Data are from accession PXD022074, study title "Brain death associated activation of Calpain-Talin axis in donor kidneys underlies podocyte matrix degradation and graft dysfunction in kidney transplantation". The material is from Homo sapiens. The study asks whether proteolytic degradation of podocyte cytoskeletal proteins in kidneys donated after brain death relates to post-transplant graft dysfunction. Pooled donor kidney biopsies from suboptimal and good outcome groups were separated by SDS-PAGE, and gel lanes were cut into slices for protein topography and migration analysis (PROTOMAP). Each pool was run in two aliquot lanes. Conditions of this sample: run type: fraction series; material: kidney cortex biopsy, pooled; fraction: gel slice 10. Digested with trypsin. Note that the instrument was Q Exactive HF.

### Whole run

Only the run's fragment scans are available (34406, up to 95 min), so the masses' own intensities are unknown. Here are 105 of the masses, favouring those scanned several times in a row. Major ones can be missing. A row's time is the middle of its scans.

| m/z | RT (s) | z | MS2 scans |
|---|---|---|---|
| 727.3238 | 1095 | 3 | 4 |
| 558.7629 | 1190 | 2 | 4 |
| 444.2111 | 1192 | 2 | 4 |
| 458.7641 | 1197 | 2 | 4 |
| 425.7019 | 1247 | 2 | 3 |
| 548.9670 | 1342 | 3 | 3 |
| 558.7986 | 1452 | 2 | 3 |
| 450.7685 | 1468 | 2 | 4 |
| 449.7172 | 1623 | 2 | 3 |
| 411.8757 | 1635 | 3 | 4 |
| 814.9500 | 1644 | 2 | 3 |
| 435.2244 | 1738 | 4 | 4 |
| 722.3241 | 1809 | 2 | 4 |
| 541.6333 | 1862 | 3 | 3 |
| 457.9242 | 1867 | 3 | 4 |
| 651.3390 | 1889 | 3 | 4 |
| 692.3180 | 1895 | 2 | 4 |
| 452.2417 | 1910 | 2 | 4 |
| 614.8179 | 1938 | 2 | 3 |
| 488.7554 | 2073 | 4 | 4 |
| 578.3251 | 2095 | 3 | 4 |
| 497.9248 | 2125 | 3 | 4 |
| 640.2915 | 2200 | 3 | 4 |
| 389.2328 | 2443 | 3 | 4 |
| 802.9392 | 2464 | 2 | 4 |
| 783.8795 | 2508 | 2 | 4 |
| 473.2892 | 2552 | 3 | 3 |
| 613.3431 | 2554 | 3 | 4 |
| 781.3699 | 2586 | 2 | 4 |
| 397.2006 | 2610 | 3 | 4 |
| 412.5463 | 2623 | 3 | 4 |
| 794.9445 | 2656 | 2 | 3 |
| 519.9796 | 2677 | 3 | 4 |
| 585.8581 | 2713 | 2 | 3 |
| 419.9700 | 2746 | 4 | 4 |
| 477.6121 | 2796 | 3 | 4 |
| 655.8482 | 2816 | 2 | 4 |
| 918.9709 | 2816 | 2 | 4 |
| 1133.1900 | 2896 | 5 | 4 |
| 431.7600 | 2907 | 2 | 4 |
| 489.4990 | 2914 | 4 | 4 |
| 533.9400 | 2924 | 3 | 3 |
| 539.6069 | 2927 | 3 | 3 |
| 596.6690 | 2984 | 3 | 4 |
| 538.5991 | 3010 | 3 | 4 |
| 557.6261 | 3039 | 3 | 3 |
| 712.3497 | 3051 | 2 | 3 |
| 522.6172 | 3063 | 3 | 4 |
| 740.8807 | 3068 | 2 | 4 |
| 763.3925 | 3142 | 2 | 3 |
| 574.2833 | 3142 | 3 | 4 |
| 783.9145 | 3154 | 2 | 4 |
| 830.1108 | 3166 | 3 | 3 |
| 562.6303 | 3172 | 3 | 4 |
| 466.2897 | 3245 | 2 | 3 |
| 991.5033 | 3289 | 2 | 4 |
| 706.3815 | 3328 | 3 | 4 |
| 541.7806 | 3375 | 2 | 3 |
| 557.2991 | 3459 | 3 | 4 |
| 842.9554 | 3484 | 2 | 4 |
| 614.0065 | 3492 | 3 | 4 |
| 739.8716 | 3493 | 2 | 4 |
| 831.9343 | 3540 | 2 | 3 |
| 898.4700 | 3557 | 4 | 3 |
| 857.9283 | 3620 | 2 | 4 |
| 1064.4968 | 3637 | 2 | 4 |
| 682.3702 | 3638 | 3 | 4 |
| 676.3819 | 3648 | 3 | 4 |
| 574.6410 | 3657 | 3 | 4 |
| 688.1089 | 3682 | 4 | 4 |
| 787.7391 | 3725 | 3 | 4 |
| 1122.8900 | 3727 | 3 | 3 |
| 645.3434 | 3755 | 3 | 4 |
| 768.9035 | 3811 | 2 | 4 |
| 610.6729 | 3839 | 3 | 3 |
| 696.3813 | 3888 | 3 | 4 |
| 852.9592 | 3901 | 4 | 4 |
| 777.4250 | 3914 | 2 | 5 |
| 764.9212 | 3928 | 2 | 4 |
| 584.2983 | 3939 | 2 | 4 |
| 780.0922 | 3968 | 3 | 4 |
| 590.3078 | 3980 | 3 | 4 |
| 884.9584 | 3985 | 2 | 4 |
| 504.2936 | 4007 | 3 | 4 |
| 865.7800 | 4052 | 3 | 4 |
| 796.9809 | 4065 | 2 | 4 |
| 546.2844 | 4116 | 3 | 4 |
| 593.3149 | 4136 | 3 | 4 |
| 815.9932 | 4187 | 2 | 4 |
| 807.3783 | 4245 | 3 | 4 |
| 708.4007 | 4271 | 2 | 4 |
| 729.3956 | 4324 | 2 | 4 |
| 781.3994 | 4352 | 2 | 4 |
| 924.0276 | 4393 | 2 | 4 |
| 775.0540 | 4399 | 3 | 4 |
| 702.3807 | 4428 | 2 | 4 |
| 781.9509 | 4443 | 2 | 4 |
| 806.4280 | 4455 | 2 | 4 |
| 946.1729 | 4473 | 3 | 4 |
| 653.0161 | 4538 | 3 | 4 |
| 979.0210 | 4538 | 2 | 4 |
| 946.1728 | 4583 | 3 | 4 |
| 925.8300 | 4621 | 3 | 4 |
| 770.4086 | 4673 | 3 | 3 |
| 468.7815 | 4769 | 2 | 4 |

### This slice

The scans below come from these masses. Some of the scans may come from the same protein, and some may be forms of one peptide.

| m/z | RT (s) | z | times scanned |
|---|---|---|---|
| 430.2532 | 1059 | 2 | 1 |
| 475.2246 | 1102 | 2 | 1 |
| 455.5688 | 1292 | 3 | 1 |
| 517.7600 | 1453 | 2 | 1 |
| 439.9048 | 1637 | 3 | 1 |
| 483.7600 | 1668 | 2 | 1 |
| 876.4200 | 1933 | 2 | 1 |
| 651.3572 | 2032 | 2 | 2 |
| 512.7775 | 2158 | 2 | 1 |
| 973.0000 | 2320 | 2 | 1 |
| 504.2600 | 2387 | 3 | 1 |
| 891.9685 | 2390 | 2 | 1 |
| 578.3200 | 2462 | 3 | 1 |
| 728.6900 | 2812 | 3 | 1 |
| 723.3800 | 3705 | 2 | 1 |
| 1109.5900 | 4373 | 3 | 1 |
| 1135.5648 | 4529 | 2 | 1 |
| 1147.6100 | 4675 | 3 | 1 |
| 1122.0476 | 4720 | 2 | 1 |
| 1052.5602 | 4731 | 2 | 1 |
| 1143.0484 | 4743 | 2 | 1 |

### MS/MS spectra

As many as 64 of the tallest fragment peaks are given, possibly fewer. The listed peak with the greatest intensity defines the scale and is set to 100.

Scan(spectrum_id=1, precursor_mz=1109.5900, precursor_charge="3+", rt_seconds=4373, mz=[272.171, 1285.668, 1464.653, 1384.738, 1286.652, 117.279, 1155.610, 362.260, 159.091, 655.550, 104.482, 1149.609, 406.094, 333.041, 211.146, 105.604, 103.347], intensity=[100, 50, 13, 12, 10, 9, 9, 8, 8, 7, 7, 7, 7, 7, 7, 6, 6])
Best match: SC(+57.02)KLLPDGRTLIVGGEASTLTIWDLASPTPR at M+2
Probability correct: 0.60
Alternative assignments: AISSSAISRAVSDASAGDYGSAIETLVTAISLIK at M+2 (confidence 0.10)
From: Transducin-like enhancer protein 3 (TLE3, Q04726), if the peptide is right
Peaks accounted for (top candidate): y2 = 272.171; b26(2+) = 1384.738; y10 = 1155.610; imm(W) = 159.091; y22(2+) = 1149.609; internal-LP = 211.146

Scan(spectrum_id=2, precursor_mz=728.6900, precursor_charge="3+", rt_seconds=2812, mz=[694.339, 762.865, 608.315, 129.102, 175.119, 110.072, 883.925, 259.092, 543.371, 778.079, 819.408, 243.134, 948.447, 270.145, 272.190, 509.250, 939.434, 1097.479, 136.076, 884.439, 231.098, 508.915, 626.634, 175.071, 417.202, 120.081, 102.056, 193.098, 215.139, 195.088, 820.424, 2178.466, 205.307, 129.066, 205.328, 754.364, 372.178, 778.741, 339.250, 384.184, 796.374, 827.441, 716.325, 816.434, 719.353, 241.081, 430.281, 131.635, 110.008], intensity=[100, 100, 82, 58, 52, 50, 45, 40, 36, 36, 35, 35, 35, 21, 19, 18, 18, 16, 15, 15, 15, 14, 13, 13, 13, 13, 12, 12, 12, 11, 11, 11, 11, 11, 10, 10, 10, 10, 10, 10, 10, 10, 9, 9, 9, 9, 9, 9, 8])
Best match: SSLEELHGDANWGEDLRVR at M+1
Probability correct: 0.99
From: SUN domain-containing protein 2 (SUN2, Q9UH99)
Peaks accounted for: y12(2+) = 694.339; y13(2+) = 762.865; y10(2+) = 608.315; y1 = 175.119; imm(H) = 110.072; y15(2+) = 883.925; internal-EE = 259.092; y4 = 543.371; y14(2+) = 819.408; internal-LE = 243.134; y16(2+) = 948.447; b3-H2O = 270.145; y4(2+) = 272.190; y16-H2O(2+) = 939.434; internal-EE-CO = 231.098; b2 = 175.071; b4 = 417.202; imm(E) = 102.056; internal-LE-CO = 215.139; internal-HG = 195.088; y13-NH3(2+) = 754.364; internal-LEE = 372.178; b7 = 796.374; y7-NH3 = 827.441; internal-EE-H2O = 241.081; y3 = 430.281

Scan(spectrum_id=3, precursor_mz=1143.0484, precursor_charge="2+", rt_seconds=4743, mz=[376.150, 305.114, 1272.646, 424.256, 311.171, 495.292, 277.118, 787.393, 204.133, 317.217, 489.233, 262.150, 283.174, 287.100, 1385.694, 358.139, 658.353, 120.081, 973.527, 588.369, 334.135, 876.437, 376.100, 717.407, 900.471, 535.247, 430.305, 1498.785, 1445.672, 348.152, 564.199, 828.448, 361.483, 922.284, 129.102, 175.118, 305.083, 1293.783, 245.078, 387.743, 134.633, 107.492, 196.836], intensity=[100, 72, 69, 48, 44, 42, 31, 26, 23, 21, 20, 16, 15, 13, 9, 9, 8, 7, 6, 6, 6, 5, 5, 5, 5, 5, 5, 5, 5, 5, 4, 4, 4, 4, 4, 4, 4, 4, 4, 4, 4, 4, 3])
Best match: (+42.01)-DFAIFGFDEDLQQEGTLLGK
Probability correct: 0.40
From: SUN domain-containing protein 2 (SUN2, Q9UH99), if the peptide is right
Peaks accounted for: b3 = 376.150; b2 = 305.114; a2 = 277.118; y2 = 204.133; y3 = 317.217; b4 = 489.233; b2-H2O = 287.100; b3-H2O = 358.139; imm(F) = 120.081; y9 = 973.527; y6 = 588.369; y7 = 717.407; y4 = 430.305; a3 = 348.152; y8-NH3 = 828.448; y1-H2O = 129.102; internal-DE = 245.078

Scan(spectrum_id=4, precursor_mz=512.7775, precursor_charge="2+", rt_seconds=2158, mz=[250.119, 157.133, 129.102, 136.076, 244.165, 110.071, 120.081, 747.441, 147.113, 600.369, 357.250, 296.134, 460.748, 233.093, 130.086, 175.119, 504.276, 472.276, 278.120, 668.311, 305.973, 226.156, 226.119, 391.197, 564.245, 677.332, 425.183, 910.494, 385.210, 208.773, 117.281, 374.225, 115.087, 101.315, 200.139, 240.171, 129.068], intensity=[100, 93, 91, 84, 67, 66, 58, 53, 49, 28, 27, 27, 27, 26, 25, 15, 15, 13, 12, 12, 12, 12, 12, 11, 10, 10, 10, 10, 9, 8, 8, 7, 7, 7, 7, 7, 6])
Best match: NYFKDLPK
Probability correct: 0.99
From: Lanosterol synthase (LSS, P48449)
Peaks accounted for: a2 = 250.119; y1-H2O = 129.102; imm(Y) = 136.076; y2 = 244.165; imm(F) = 120.081; y6 = 747.441; y1 = 147.113; y5 = 600.369; y3 = 357.250; y1-NH3 = 130.086; y4 = 472.276; b5 = 668.311; y2-H2O = 226.156; b6(2+) = 391.197; b3 = 425.183; y7 = 910.494; y6(2+) = 374.225

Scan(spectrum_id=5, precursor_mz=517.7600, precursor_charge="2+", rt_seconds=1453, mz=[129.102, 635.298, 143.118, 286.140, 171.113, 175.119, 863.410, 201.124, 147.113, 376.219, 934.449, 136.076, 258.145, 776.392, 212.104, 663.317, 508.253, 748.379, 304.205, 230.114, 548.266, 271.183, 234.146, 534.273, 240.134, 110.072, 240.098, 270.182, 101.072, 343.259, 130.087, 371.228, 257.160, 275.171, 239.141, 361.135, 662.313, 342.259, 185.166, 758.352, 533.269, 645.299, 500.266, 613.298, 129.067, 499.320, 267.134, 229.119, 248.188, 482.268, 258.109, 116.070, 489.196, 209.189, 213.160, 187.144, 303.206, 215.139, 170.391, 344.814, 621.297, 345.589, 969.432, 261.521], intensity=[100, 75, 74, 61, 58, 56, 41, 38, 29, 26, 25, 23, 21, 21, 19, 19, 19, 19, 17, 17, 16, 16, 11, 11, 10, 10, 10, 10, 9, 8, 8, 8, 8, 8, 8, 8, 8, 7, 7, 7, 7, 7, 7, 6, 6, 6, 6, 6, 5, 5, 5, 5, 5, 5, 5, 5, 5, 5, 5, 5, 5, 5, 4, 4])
Best match: no confident match

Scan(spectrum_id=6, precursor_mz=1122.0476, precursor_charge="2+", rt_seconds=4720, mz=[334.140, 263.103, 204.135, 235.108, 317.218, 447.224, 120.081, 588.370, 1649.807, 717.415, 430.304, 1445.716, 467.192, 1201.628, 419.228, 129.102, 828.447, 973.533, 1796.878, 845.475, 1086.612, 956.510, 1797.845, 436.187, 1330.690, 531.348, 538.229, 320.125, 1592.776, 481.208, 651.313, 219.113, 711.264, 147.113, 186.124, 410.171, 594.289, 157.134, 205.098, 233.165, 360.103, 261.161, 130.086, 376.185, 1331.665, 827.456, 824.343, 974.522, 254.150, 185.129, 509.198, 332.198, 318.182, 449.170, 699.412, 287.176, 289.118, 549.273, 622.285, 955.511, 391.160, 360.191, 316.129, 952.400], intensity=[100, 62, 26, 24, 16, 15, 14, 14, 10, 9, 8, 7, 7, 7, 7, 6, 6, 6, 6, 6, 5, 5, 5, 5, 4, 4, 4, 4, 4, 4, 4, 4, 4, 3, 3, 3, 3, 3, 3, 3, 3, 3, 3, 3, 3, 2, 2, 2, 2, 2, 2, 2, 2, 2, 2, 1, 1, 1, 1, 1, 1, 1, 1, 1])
Best match: DFAIFGFDEDLQQEGTLLGK
Probability correct: 0.99
From: SUN domain-containing protein 2 (SUN2, Q9UH99)
Peaks accounted for: b3 = 334.140; b2 = 263.103; y2 = 204.135; a2 = 235.108; y3 = 317.218; b4 = 447.224; imm(F) = 120.081; y6 = 588.370; y15 = 1649.807; y7 = 717.415; y4 = 430.304; y13 = 1445.716; internal-FGFD = 467.192; y11 = 1201.628; a4 = 419.228; y1-H2O = 129.102; y8-NH3 = 828.447; y9 = 973.533; y16 = 1796.878; y8 = 845.475; y10 = 1086.612; y9-NH3 = 956.510; y12 = 1330.690; y5 = 531.348; internal-GFD = 320.125; y14 = 1592.776; b6 = 651.313; internal-FA = 219.113; y1 = 147.113; y2-H2O = 186.124; b5 = 594.289; internal-AI-CO = 157.134; internal-FG = 205.098; internal-IF-CO = 233.165; internal-DED = 360.103; internal-IF = 261.161; y1-NH3 = 130.086; y8-H2O = 827.456; internal-AI = 185.129; internal-FAI = 332.198; internal-IFG = 318.182; internal-GFDE = 449.170; y7-H2O = 699.412; y9-H2O = 955.511; b3-H2O = 316.129

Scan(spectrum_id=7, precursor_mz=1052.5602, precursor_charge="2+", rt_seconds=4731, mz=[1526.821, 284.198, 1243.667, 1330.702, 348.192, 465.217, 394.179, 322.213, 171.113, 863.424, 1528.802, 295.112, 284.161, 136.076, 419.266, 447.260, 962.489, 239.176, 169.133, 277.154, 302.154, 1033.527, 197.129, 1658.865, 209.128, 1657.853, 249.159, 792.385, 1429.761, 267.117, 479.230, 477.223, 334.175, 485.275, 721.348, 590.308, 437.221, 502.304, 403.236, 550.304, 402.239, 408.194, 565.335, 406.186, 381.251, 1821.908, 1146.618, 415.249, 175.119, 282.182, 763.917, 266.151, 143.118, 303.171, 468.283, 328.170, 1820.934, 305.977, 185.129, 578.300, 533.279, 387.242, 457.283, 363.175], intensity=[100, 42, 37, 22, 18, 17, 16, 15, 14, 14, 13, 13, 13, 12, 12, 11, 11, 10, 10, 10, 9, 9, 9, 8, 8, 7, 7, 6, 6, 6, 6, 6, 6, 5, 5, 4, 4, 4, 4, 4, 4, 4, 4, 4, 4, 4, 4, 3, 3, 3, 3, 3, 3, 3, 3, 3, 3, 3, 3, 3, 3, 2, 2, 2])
Best match: VAIYMPVSPLAVAAMLAC(+57.02)AR
Probability correct: 0.99
From: Acetyl-coenzyme A synthetase 2-like, mitochondrial (ACSS1, Q9NUB1)
Peaks accounted for: y15 = 1526.821; b3 = 284.198; y12 = 1243.667; y13 = 1330.702; internal-AIY = 348.192; b2 = 171.113; y8 = 863.424; internal-YM = 295.112; internal-PVS = 284.161; imm(Y) = 136.076; a4 = 419.266; b4 = 447.260; y9 = 962.489; internal-PV-CO = 169.133; internal-IY = 277.154; y10 = 1033.527; internal-PV = 197.129; y16 13C = 1658.865; y16 = 1657.853; internal-IY-CO = 249.159; y7 = 792.385; y14 = 1429.761; internal-YM-CO = 267.117; internal-AIYM = 479.230; y4 = 477.223; y6 = 721.348; y5 = 590.308; a5 = 550.304; internal-IYM = 408.194; internal-PVSPLA = 565.335; y3 = 406.186; internal-PLAV = 381.251; y11 = 1146.618; y1 = 175.119; internal-PLA = 282.182; y15(2+) = 763.917; internal-PVS-H2O = 266.151; a2 = 143.118; internal-MPV = 328.170; y17 = 1820.934; internal-AI = 185.129; b5 = 578.300

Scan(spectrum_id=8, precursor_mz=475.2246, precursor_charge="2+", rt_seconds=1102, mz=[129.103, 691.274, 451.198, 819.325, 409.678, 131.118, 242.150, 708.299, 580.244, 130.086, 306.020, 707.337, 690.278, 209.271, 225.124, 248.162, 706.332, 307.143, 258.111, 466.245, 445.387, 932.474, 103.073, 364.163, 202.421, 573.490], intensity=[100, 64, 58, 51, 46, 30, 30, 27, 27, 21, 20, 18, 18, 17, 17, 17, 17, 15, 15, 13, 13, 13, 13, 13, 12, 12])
Best match: IQQESGC(+57.02)K
Probability correct: 0.99
From: Far upstream element-binding protein 1 (FUBP1, Q96AE4)
Peaks accounted for: y1-H2O = 129.103; y6-NH3 = 691.274; y4 = 451.198; y7-NH3 = 819.325; y7-H2O(2+) = 409.678; b2 = 242.150; y6 = 708.299; y5 = 580.244; y1-NH3 = 130.086; b2-NH3 = 225.124; y2 = 307.143; y3 = 364.163

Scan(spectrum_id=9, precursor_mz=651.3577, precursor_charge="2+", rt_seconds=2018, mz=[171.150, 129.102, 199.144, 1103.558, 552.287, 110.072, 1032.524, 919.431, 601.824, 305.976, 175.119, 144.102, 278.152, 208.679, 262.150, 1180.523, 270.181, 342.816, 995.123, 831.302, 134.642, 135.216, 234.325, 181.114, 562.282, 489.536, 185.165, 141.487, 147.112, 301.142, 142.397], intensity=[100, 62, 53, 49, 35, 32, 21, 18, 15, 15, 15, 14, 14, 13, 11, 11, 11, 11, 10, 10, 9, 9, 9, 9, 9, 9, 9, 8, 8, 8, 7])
Best match: VVALDKNFHMK
Probability correct: 0.99
From: Zyxin (ZYX, Q15942)
Peaks accounted for: a2 = 171.150; y1-H2O = 129.102; b2 = 199.144; y9 = 1103.558; y9(2+) = 552.287; imm(H) = 110.072; y8 = 1032.524; y7 = 919.431; y10(2+) = 601.824; y2 = 278.152; b3 = 270.181; y4 = 562.282; y1 = 147.112

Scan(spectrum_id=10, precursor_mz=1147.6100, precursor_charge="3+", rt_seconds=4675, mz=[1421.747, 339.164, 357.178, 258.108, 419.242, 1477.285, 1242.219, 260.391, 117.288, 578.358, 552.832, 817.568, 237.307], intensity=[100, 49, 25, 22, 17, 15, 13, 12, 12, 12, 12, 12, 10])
Best match: EQVLQPVSAELLELDIREVYQPGSVLDFPR at M+1
Probability correct: 0.55
From: Guanine nucleotide-binding protein-like 1 (GNL1, P36915), if the peptide is right
Peaks accounted for: y25(2+) = 1421.747; b3-H2O = 339.164; b3 = 357.178; b2 = 258.108; y3 = 419.242; y26-NH3(2+) = 1477.285

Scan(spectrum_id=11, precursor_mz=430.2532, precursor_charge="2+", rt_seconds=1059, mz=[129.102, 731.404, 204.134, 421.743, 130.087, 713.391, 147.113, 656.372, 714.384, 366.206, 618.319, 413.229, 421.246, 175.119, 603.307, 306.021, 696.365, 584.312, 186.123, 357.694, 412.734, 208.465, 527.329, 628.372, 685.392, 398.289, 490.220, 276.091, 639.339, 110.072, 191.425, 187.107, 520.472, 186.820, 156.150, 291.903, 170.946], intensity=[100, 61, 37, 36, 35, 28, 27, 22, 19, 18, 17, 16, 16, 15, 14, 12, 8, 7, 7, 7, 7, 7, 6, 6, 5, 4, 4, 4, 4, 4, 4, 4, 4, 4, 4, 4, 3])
Best match: KLREEGK
Probability correct: 0.99
From: GMP synthase [glutamine-hydrolyzing] (GMPS, P49915)
Peaks accounted for: y1-H2O = 129.102; y6 = 731.404; y2 = 204.134; parent-NH3(2+) = 421.743; y1-NH3 = 130.087; b6 = 713.391; y1 = 147.113; b5 = 656.372; y6-NH3 = 714.384; y6(2+) = 366.206; y5 = 618.319; parent-H2O(2+) = 421.246; b6-NH3 = 696.365; y2-H2O = 186.123; y6-NH3(2+) = 357.694; b4 = 527.329; b3 = 398.289; y2-NH3 = 187.107

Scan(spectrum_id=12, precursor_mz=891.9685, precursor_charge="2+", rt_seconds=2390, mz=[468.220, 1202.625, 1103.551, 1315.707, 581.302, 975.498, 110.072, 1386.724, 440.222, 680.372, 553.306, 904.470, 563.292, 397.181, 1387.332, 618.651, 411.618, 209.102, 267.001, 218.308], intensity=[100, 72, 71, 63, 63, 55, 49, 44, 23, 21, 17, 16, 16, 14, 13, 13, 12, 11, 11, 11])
Best match: SATHALVQAQLIC(+57.02)SGAR
Probability correct: 0.90
From: Peroxisomal acyl-coenzyme A oxidase 2 (ACOX2, Q99424)
Peaks accounted for: b5 = 468.220; y11 = 1202.625; y10 = 1103.551; y12 = 1315.707; b6 = 581.302; y9 = 975.498; imm(H) = 110.072; a5 = 440.222; b7 = 680.372; a6 = 553.306; y8 = 904.470; b6-H2O = 563.292; b4 = 397.181; internal-HA = 209.102

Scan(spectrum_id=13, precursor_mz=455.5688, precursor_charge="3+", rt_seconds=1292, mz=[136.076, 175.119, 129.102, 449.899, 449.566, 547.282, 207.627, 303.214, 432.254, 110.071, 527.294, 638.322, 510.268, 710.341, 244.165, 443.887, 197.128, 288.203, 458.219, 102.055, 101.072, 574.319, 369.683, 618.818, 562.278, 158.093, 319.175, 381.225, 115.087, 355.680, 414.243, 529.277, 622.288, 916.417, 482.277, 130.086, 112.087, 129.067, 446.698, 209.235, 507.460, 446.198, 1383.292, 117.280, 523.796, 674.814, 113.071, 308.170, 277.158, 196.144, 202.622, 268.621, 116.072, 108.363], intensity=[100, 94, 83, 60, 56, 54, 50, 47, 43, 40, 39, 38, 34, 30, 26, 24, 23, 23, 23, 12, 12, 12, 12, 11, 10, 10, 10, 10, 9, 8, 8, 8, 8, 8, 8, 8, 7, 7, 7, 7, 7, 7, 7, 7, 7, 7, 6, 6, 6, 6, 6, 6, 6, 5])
Best match: QLREQYDEKR
Probability correct: 0.99
From: Poly(A)-specific ribonuclease PARN (PARN, O95453)
Peaks accounted for: imm(Y) = 136.076; y1 = 175.119; parent-NH3(3+) = 449.899; parent-H2O(3+) = 449.566; y4 = 547.282; y3-H2O(2+) = 207.627; y2 = 303.214; y3 = 432.254; b4 = 527.294; b5-NH3 = 638.322; b4-NH3 = 510.268; y5 = 710.341; b7-H2O(2+) = 458.219; imm(E) = 102.055; a1 = 101.072; y9(2+) = 618.818; y8(2+) = 562.278; y1-NH3 = 158.093; b5-H2O(2+) = 319.175; b3-NH3 = 381.225; y5(2+) = 355.680; y3-H2O = 414.243; y4-H2O = 529.277; b7-NH3 = 916.417; imm(R-NH3) = 112.087

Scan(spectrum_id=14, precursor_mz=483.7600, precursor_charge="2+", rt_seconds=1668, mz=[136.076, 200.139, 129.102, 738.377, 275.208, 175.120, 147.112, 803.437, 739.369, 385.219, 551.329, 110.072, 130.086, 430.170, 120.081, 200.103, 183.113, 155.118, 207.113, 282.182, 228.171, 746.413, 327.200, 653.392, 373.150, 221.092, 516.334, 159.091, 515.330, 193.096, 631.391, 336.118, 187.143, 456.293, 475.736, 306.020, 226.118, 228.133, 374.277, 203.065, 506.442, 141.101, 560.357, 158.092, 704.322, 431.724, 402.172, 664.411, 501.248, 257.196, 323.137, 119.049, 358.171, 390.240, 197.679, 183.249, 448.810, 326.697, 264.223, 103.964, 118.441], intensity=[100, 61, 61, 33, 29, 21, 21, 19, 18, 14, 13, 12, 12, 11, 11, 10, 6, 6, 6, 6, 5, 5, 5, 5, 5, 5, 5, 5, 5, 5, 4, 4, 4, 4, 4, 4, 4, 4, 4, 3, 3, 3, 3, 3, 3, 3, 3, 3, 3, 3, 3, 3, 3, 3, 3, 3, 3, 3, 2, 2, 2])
Best match: YGDAWVKK
Probability correct: 0.90
From: Acetyl-coenzyme A synthetase 2-like, mitochondrial (ACSS1, Q9NUB1)
Peaks accounted for: imm(Y) = 136.076; y1-H2O = 129.102; y2 = 275.208; y1 = 147.112; y7 = 803.437; y1-NH3 = 130.086; internal-GDAW = 430.170; y6 = 746.413; internal-DAW = 373.150; b2 = 221.092; imm(W) = 159.091; a2 = 193.096; y5 = 631.391; b3 = 336.118; y3 = 374.277; y4 = 560.357; y2-H2O = 257.196

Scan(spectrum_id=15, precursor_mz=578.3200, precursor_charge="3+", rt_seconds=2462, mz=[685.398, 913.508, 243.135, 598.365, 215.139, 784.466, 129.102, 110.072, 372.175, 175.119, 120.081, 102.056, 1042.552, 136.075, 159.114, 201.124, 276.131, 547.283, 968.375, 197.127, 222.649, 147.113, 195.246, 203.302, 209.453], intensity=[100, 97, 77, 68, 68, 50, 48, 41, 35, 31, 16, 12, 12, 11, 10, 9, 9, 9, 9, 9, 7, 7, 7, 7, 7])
Best match: none found

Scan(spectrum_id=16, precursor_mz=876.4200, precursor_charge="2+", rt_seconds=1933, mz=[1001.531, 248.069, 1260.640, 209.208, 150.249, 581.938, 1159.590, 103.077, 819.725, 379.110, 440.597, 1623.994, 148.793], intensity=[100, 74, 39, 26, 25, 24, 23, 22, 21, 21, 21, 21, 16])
Best match: SC(+57.02)MLTGTPESVQSAKR
Probability correct: 0.90
From: Far upstream element-binding protein 1 (FUBP1, Q96AE4)
Peaks accounted for: y9 = 1001.531; b2 = 248.069; y12 = 1260.640; y11 = 1159.590; b3 = 379.110

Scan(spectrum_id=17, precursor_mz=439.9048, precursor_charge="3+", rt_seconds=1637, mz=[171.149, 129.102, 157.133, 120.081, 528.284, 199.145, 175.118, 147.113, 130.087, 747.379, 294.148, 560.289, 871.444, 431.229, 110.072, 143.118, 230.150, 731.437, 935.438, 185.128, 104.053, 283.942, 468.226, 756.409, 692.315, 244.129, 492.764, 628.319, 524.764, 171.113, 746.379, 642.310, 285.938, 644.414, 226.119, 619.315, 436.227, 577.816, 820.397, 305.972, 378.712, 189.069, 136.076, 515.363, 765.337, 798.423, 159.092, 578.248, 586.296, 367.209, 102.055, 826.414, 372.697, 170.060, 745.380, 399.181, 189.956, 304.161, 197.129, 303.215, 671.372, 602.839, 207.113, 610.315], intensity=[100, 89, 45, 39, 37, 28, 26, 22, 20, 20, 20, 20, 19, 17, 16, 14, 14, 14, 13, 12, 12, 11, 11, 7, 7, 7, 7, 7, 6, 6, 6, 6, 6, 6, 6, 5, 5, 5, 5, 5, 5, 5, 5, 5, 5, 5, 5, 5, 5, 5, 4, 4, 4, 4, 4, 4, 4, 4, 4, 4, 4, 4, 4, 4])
Relative to scan 9, the neutral mass is about 15.99 Da heavier. The peaks in common include that scan's b2 and y1. Shifted by that mass, divided by the ion's charge: that scan's y2 to 294.148, y7 to 935.438, y9(2+) to 560.289.
Best match: VVALDKNFHM(+15.99)K
Probability correct: 0.99
From: Zyxin (ZYX, Q15942)
Peaks accounted for: a2 = 171.149; y1-H2O = 129.102; imm(F) = 120.081; y9-CH4SO(2+) = 528.284; b2 = 199.145; y1 = 147.113; y1-NH3 = 130.087; y2 = 294.148; y9(2+) = 560.289; y7-CH4SO = 871.444; imm(H) = 110.072; y2-CH4SO = 230.150; y7 = 935.438; imm(M) = 104.053; y7(2+) = 468.226; y6-CH4SO = 756.409; y5 = 692.315; y8-CH4SO(2+) = 492.764; y5-CH4SO = 628.319; y8(2+) = 524.764; y6 = 820.397; b10(2+) = 586.296; y3-CH4SO = 367.209

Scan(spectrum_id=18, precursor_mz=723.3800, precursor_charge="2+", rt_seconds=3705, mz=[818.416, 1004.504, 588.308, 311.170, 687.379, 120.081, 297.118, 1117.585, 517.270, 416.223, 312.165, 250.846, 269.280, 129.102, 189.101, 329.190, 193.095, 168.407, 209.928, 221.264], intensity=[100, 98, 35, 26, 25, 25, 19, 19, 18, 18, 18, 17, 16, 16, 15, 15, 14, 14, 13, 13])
Best match: AGSLLWMVATSPGR
Probability correct: 0.99
From: SUN domain-containing protein 2 (SUN2, Q9UH99)
Peaks accounted for: y8 = 818.416; y9 = 1004.504; y6 = 588.308; b4-H2O = 311.170; y7 = 687.379; b11 = 1117.585; y5 = 517.270; y4 = 416.223; y3-NH3 = 312.165; y3 = 329.190

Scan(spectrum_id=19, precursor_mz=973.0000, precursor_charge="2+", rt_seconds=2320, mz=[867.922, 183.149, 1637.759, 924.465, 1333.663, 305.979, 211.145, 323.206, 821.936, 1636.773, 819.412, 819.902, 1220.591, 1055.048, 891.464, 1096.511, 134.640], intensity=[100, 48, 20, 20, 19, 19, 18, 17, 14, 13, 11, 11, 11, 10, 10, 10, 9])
Best match: TSNPLVLEEASASQAGSRK
Probability correct: 0.60
From: ATP-binding cassette sub-family F member 3 (ABCF3, Q9NUQ8), if the peptide is right
Peaks accounted for: y13 = 1333.663; y16(2+) = 821.936; y12 = 1220.591; y9 = 891.464

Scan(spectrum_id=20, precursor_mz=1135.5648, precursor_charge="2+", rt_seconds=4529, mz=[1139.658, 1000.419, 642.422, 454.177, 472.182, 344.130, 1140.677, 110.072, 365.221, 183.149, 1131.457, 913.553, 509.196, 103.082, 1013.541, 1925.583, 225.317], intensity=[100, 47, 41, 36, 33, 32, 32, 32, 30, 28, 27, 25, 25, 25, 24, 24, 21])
Best match: C(+39.99)LSQLYDHMPEGLTPLATLK
Probability correct: 0.40
From: Rhophilin-2 (RHPN2, Q8IUC4) (or a close relative), if the peptide is right
Peaks accounted for: y11 = 1139.658; b8 = 1000.419; y6 = 642.422; b4-H2O = 454.177; b4 = 472.182; b3 = 344.130; imm(H) = 110.072; b9 = 1131.457

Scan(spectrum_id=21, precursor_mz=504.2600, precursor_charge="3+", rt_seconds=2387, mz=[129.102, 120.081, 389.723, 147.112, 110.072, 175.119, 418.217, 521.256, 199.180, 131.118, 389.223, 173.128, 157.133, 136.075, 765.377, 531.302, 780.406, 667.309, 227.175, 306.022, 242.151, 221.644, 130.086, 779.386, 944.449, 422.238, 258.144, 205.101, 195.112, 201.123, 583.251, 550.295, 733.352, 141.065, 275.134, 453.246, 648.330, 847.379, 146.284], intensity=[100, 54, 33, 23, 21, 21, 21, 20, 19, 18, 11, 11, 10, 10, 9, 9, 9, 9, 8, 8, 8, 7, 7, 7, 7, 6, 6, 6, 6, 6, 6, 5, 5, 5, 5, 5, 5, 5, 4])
Best match: none found

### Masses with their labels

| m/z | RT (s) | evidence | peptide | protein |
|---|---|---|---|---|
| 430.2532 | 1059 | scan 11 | KLREEGK | GMPS |
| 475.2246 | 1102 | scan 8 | IQQESGC(+57.02)K | FUBP1 |
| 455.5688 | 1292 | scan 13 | QLREQYDEKR | PARN |
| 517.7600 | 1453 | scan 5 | not assigned | - |
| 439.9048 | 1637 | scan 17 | VVALDKNFHM(+15.99)K | ZYX |
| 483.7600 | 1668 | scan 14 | YGDAWVKK | ACSS1 |
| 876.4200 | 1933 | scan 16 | SC(+57.02)MLTGTPESVQSAKR | FUBP1 |
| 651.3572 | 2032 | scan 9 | VVALDKNFHMK | ZYX |
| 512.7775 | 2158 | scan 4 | NYFKDLPK | LSS |
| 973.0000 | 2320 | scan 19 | TSNPLVLEEASASQAGSRK (uncertain) | ABCF3, if the peptide is right |
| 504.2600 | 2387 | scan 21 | not assigned | - |
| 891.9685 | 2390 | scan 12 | SATHALVQAQLIC(+57.02)SGAR | ACOX2 |
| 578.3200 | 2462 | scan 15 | not assigned | - |
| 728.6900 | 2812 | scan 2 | SSLEELHGDANWGEDLRVR at M+1 | SUN2 |
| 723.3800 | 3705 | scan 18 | AGSLLWMVATSPGR | SUN2 |
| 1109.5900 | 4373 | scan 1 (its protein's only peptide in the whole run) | SC(+57.02)KLLPDGRTLIVGGEASTLTIWDLASPTPR at M+2 (uncertain) | TLE3, if the peptide is right (rests on one peptide) |
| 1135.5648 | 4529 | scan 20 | C(+39.99)LSQLYDHMPEGLTPLATLK (only a guess) | RHPN2 (or a close relative), if the peptide is right |
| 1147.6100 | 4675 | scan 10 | EQVLQPVSAELLELDIREVYQPGSVLDFPR at M+1 (uncertain) | GNL1, if the peptide is right |
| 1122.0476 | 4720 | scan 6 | DFAIFGFDEDLQQEGTLLGK | SUN2 |
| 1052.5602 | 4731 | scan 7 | VAIYMPVSPLAVAAMLAC(+57.02)AR | ACSS1 |
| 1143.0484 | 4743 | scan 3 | (+42.01)-DFAIFGFDEDLQQEGTLLGK (only a guess) | SUN2, if the peptide is right |

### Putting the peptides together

- Scans 2, 6 and 18: 3 peptides of SUN domain-containing protein 2 (SUN2, Q9UH99). These scans cover residues 84-102, 162-175 and 645-664 of its 717 residues. Scan 3 may belong here too.
- Scans 7 and 14: 2 peptides of Acetyl-coenzyme A synthetase 2-like, mitochondrial (ACSS1, Q9NUB1). These scans cover residues 168-187 and 397-404 of its 689 residues.
- Scans 8 and 16: 2 peptides of Far upstream element-binding protein 1 (FUBP1, Q96AE4). These scans cover residues 126-133 and 147-162 of its 644 residues.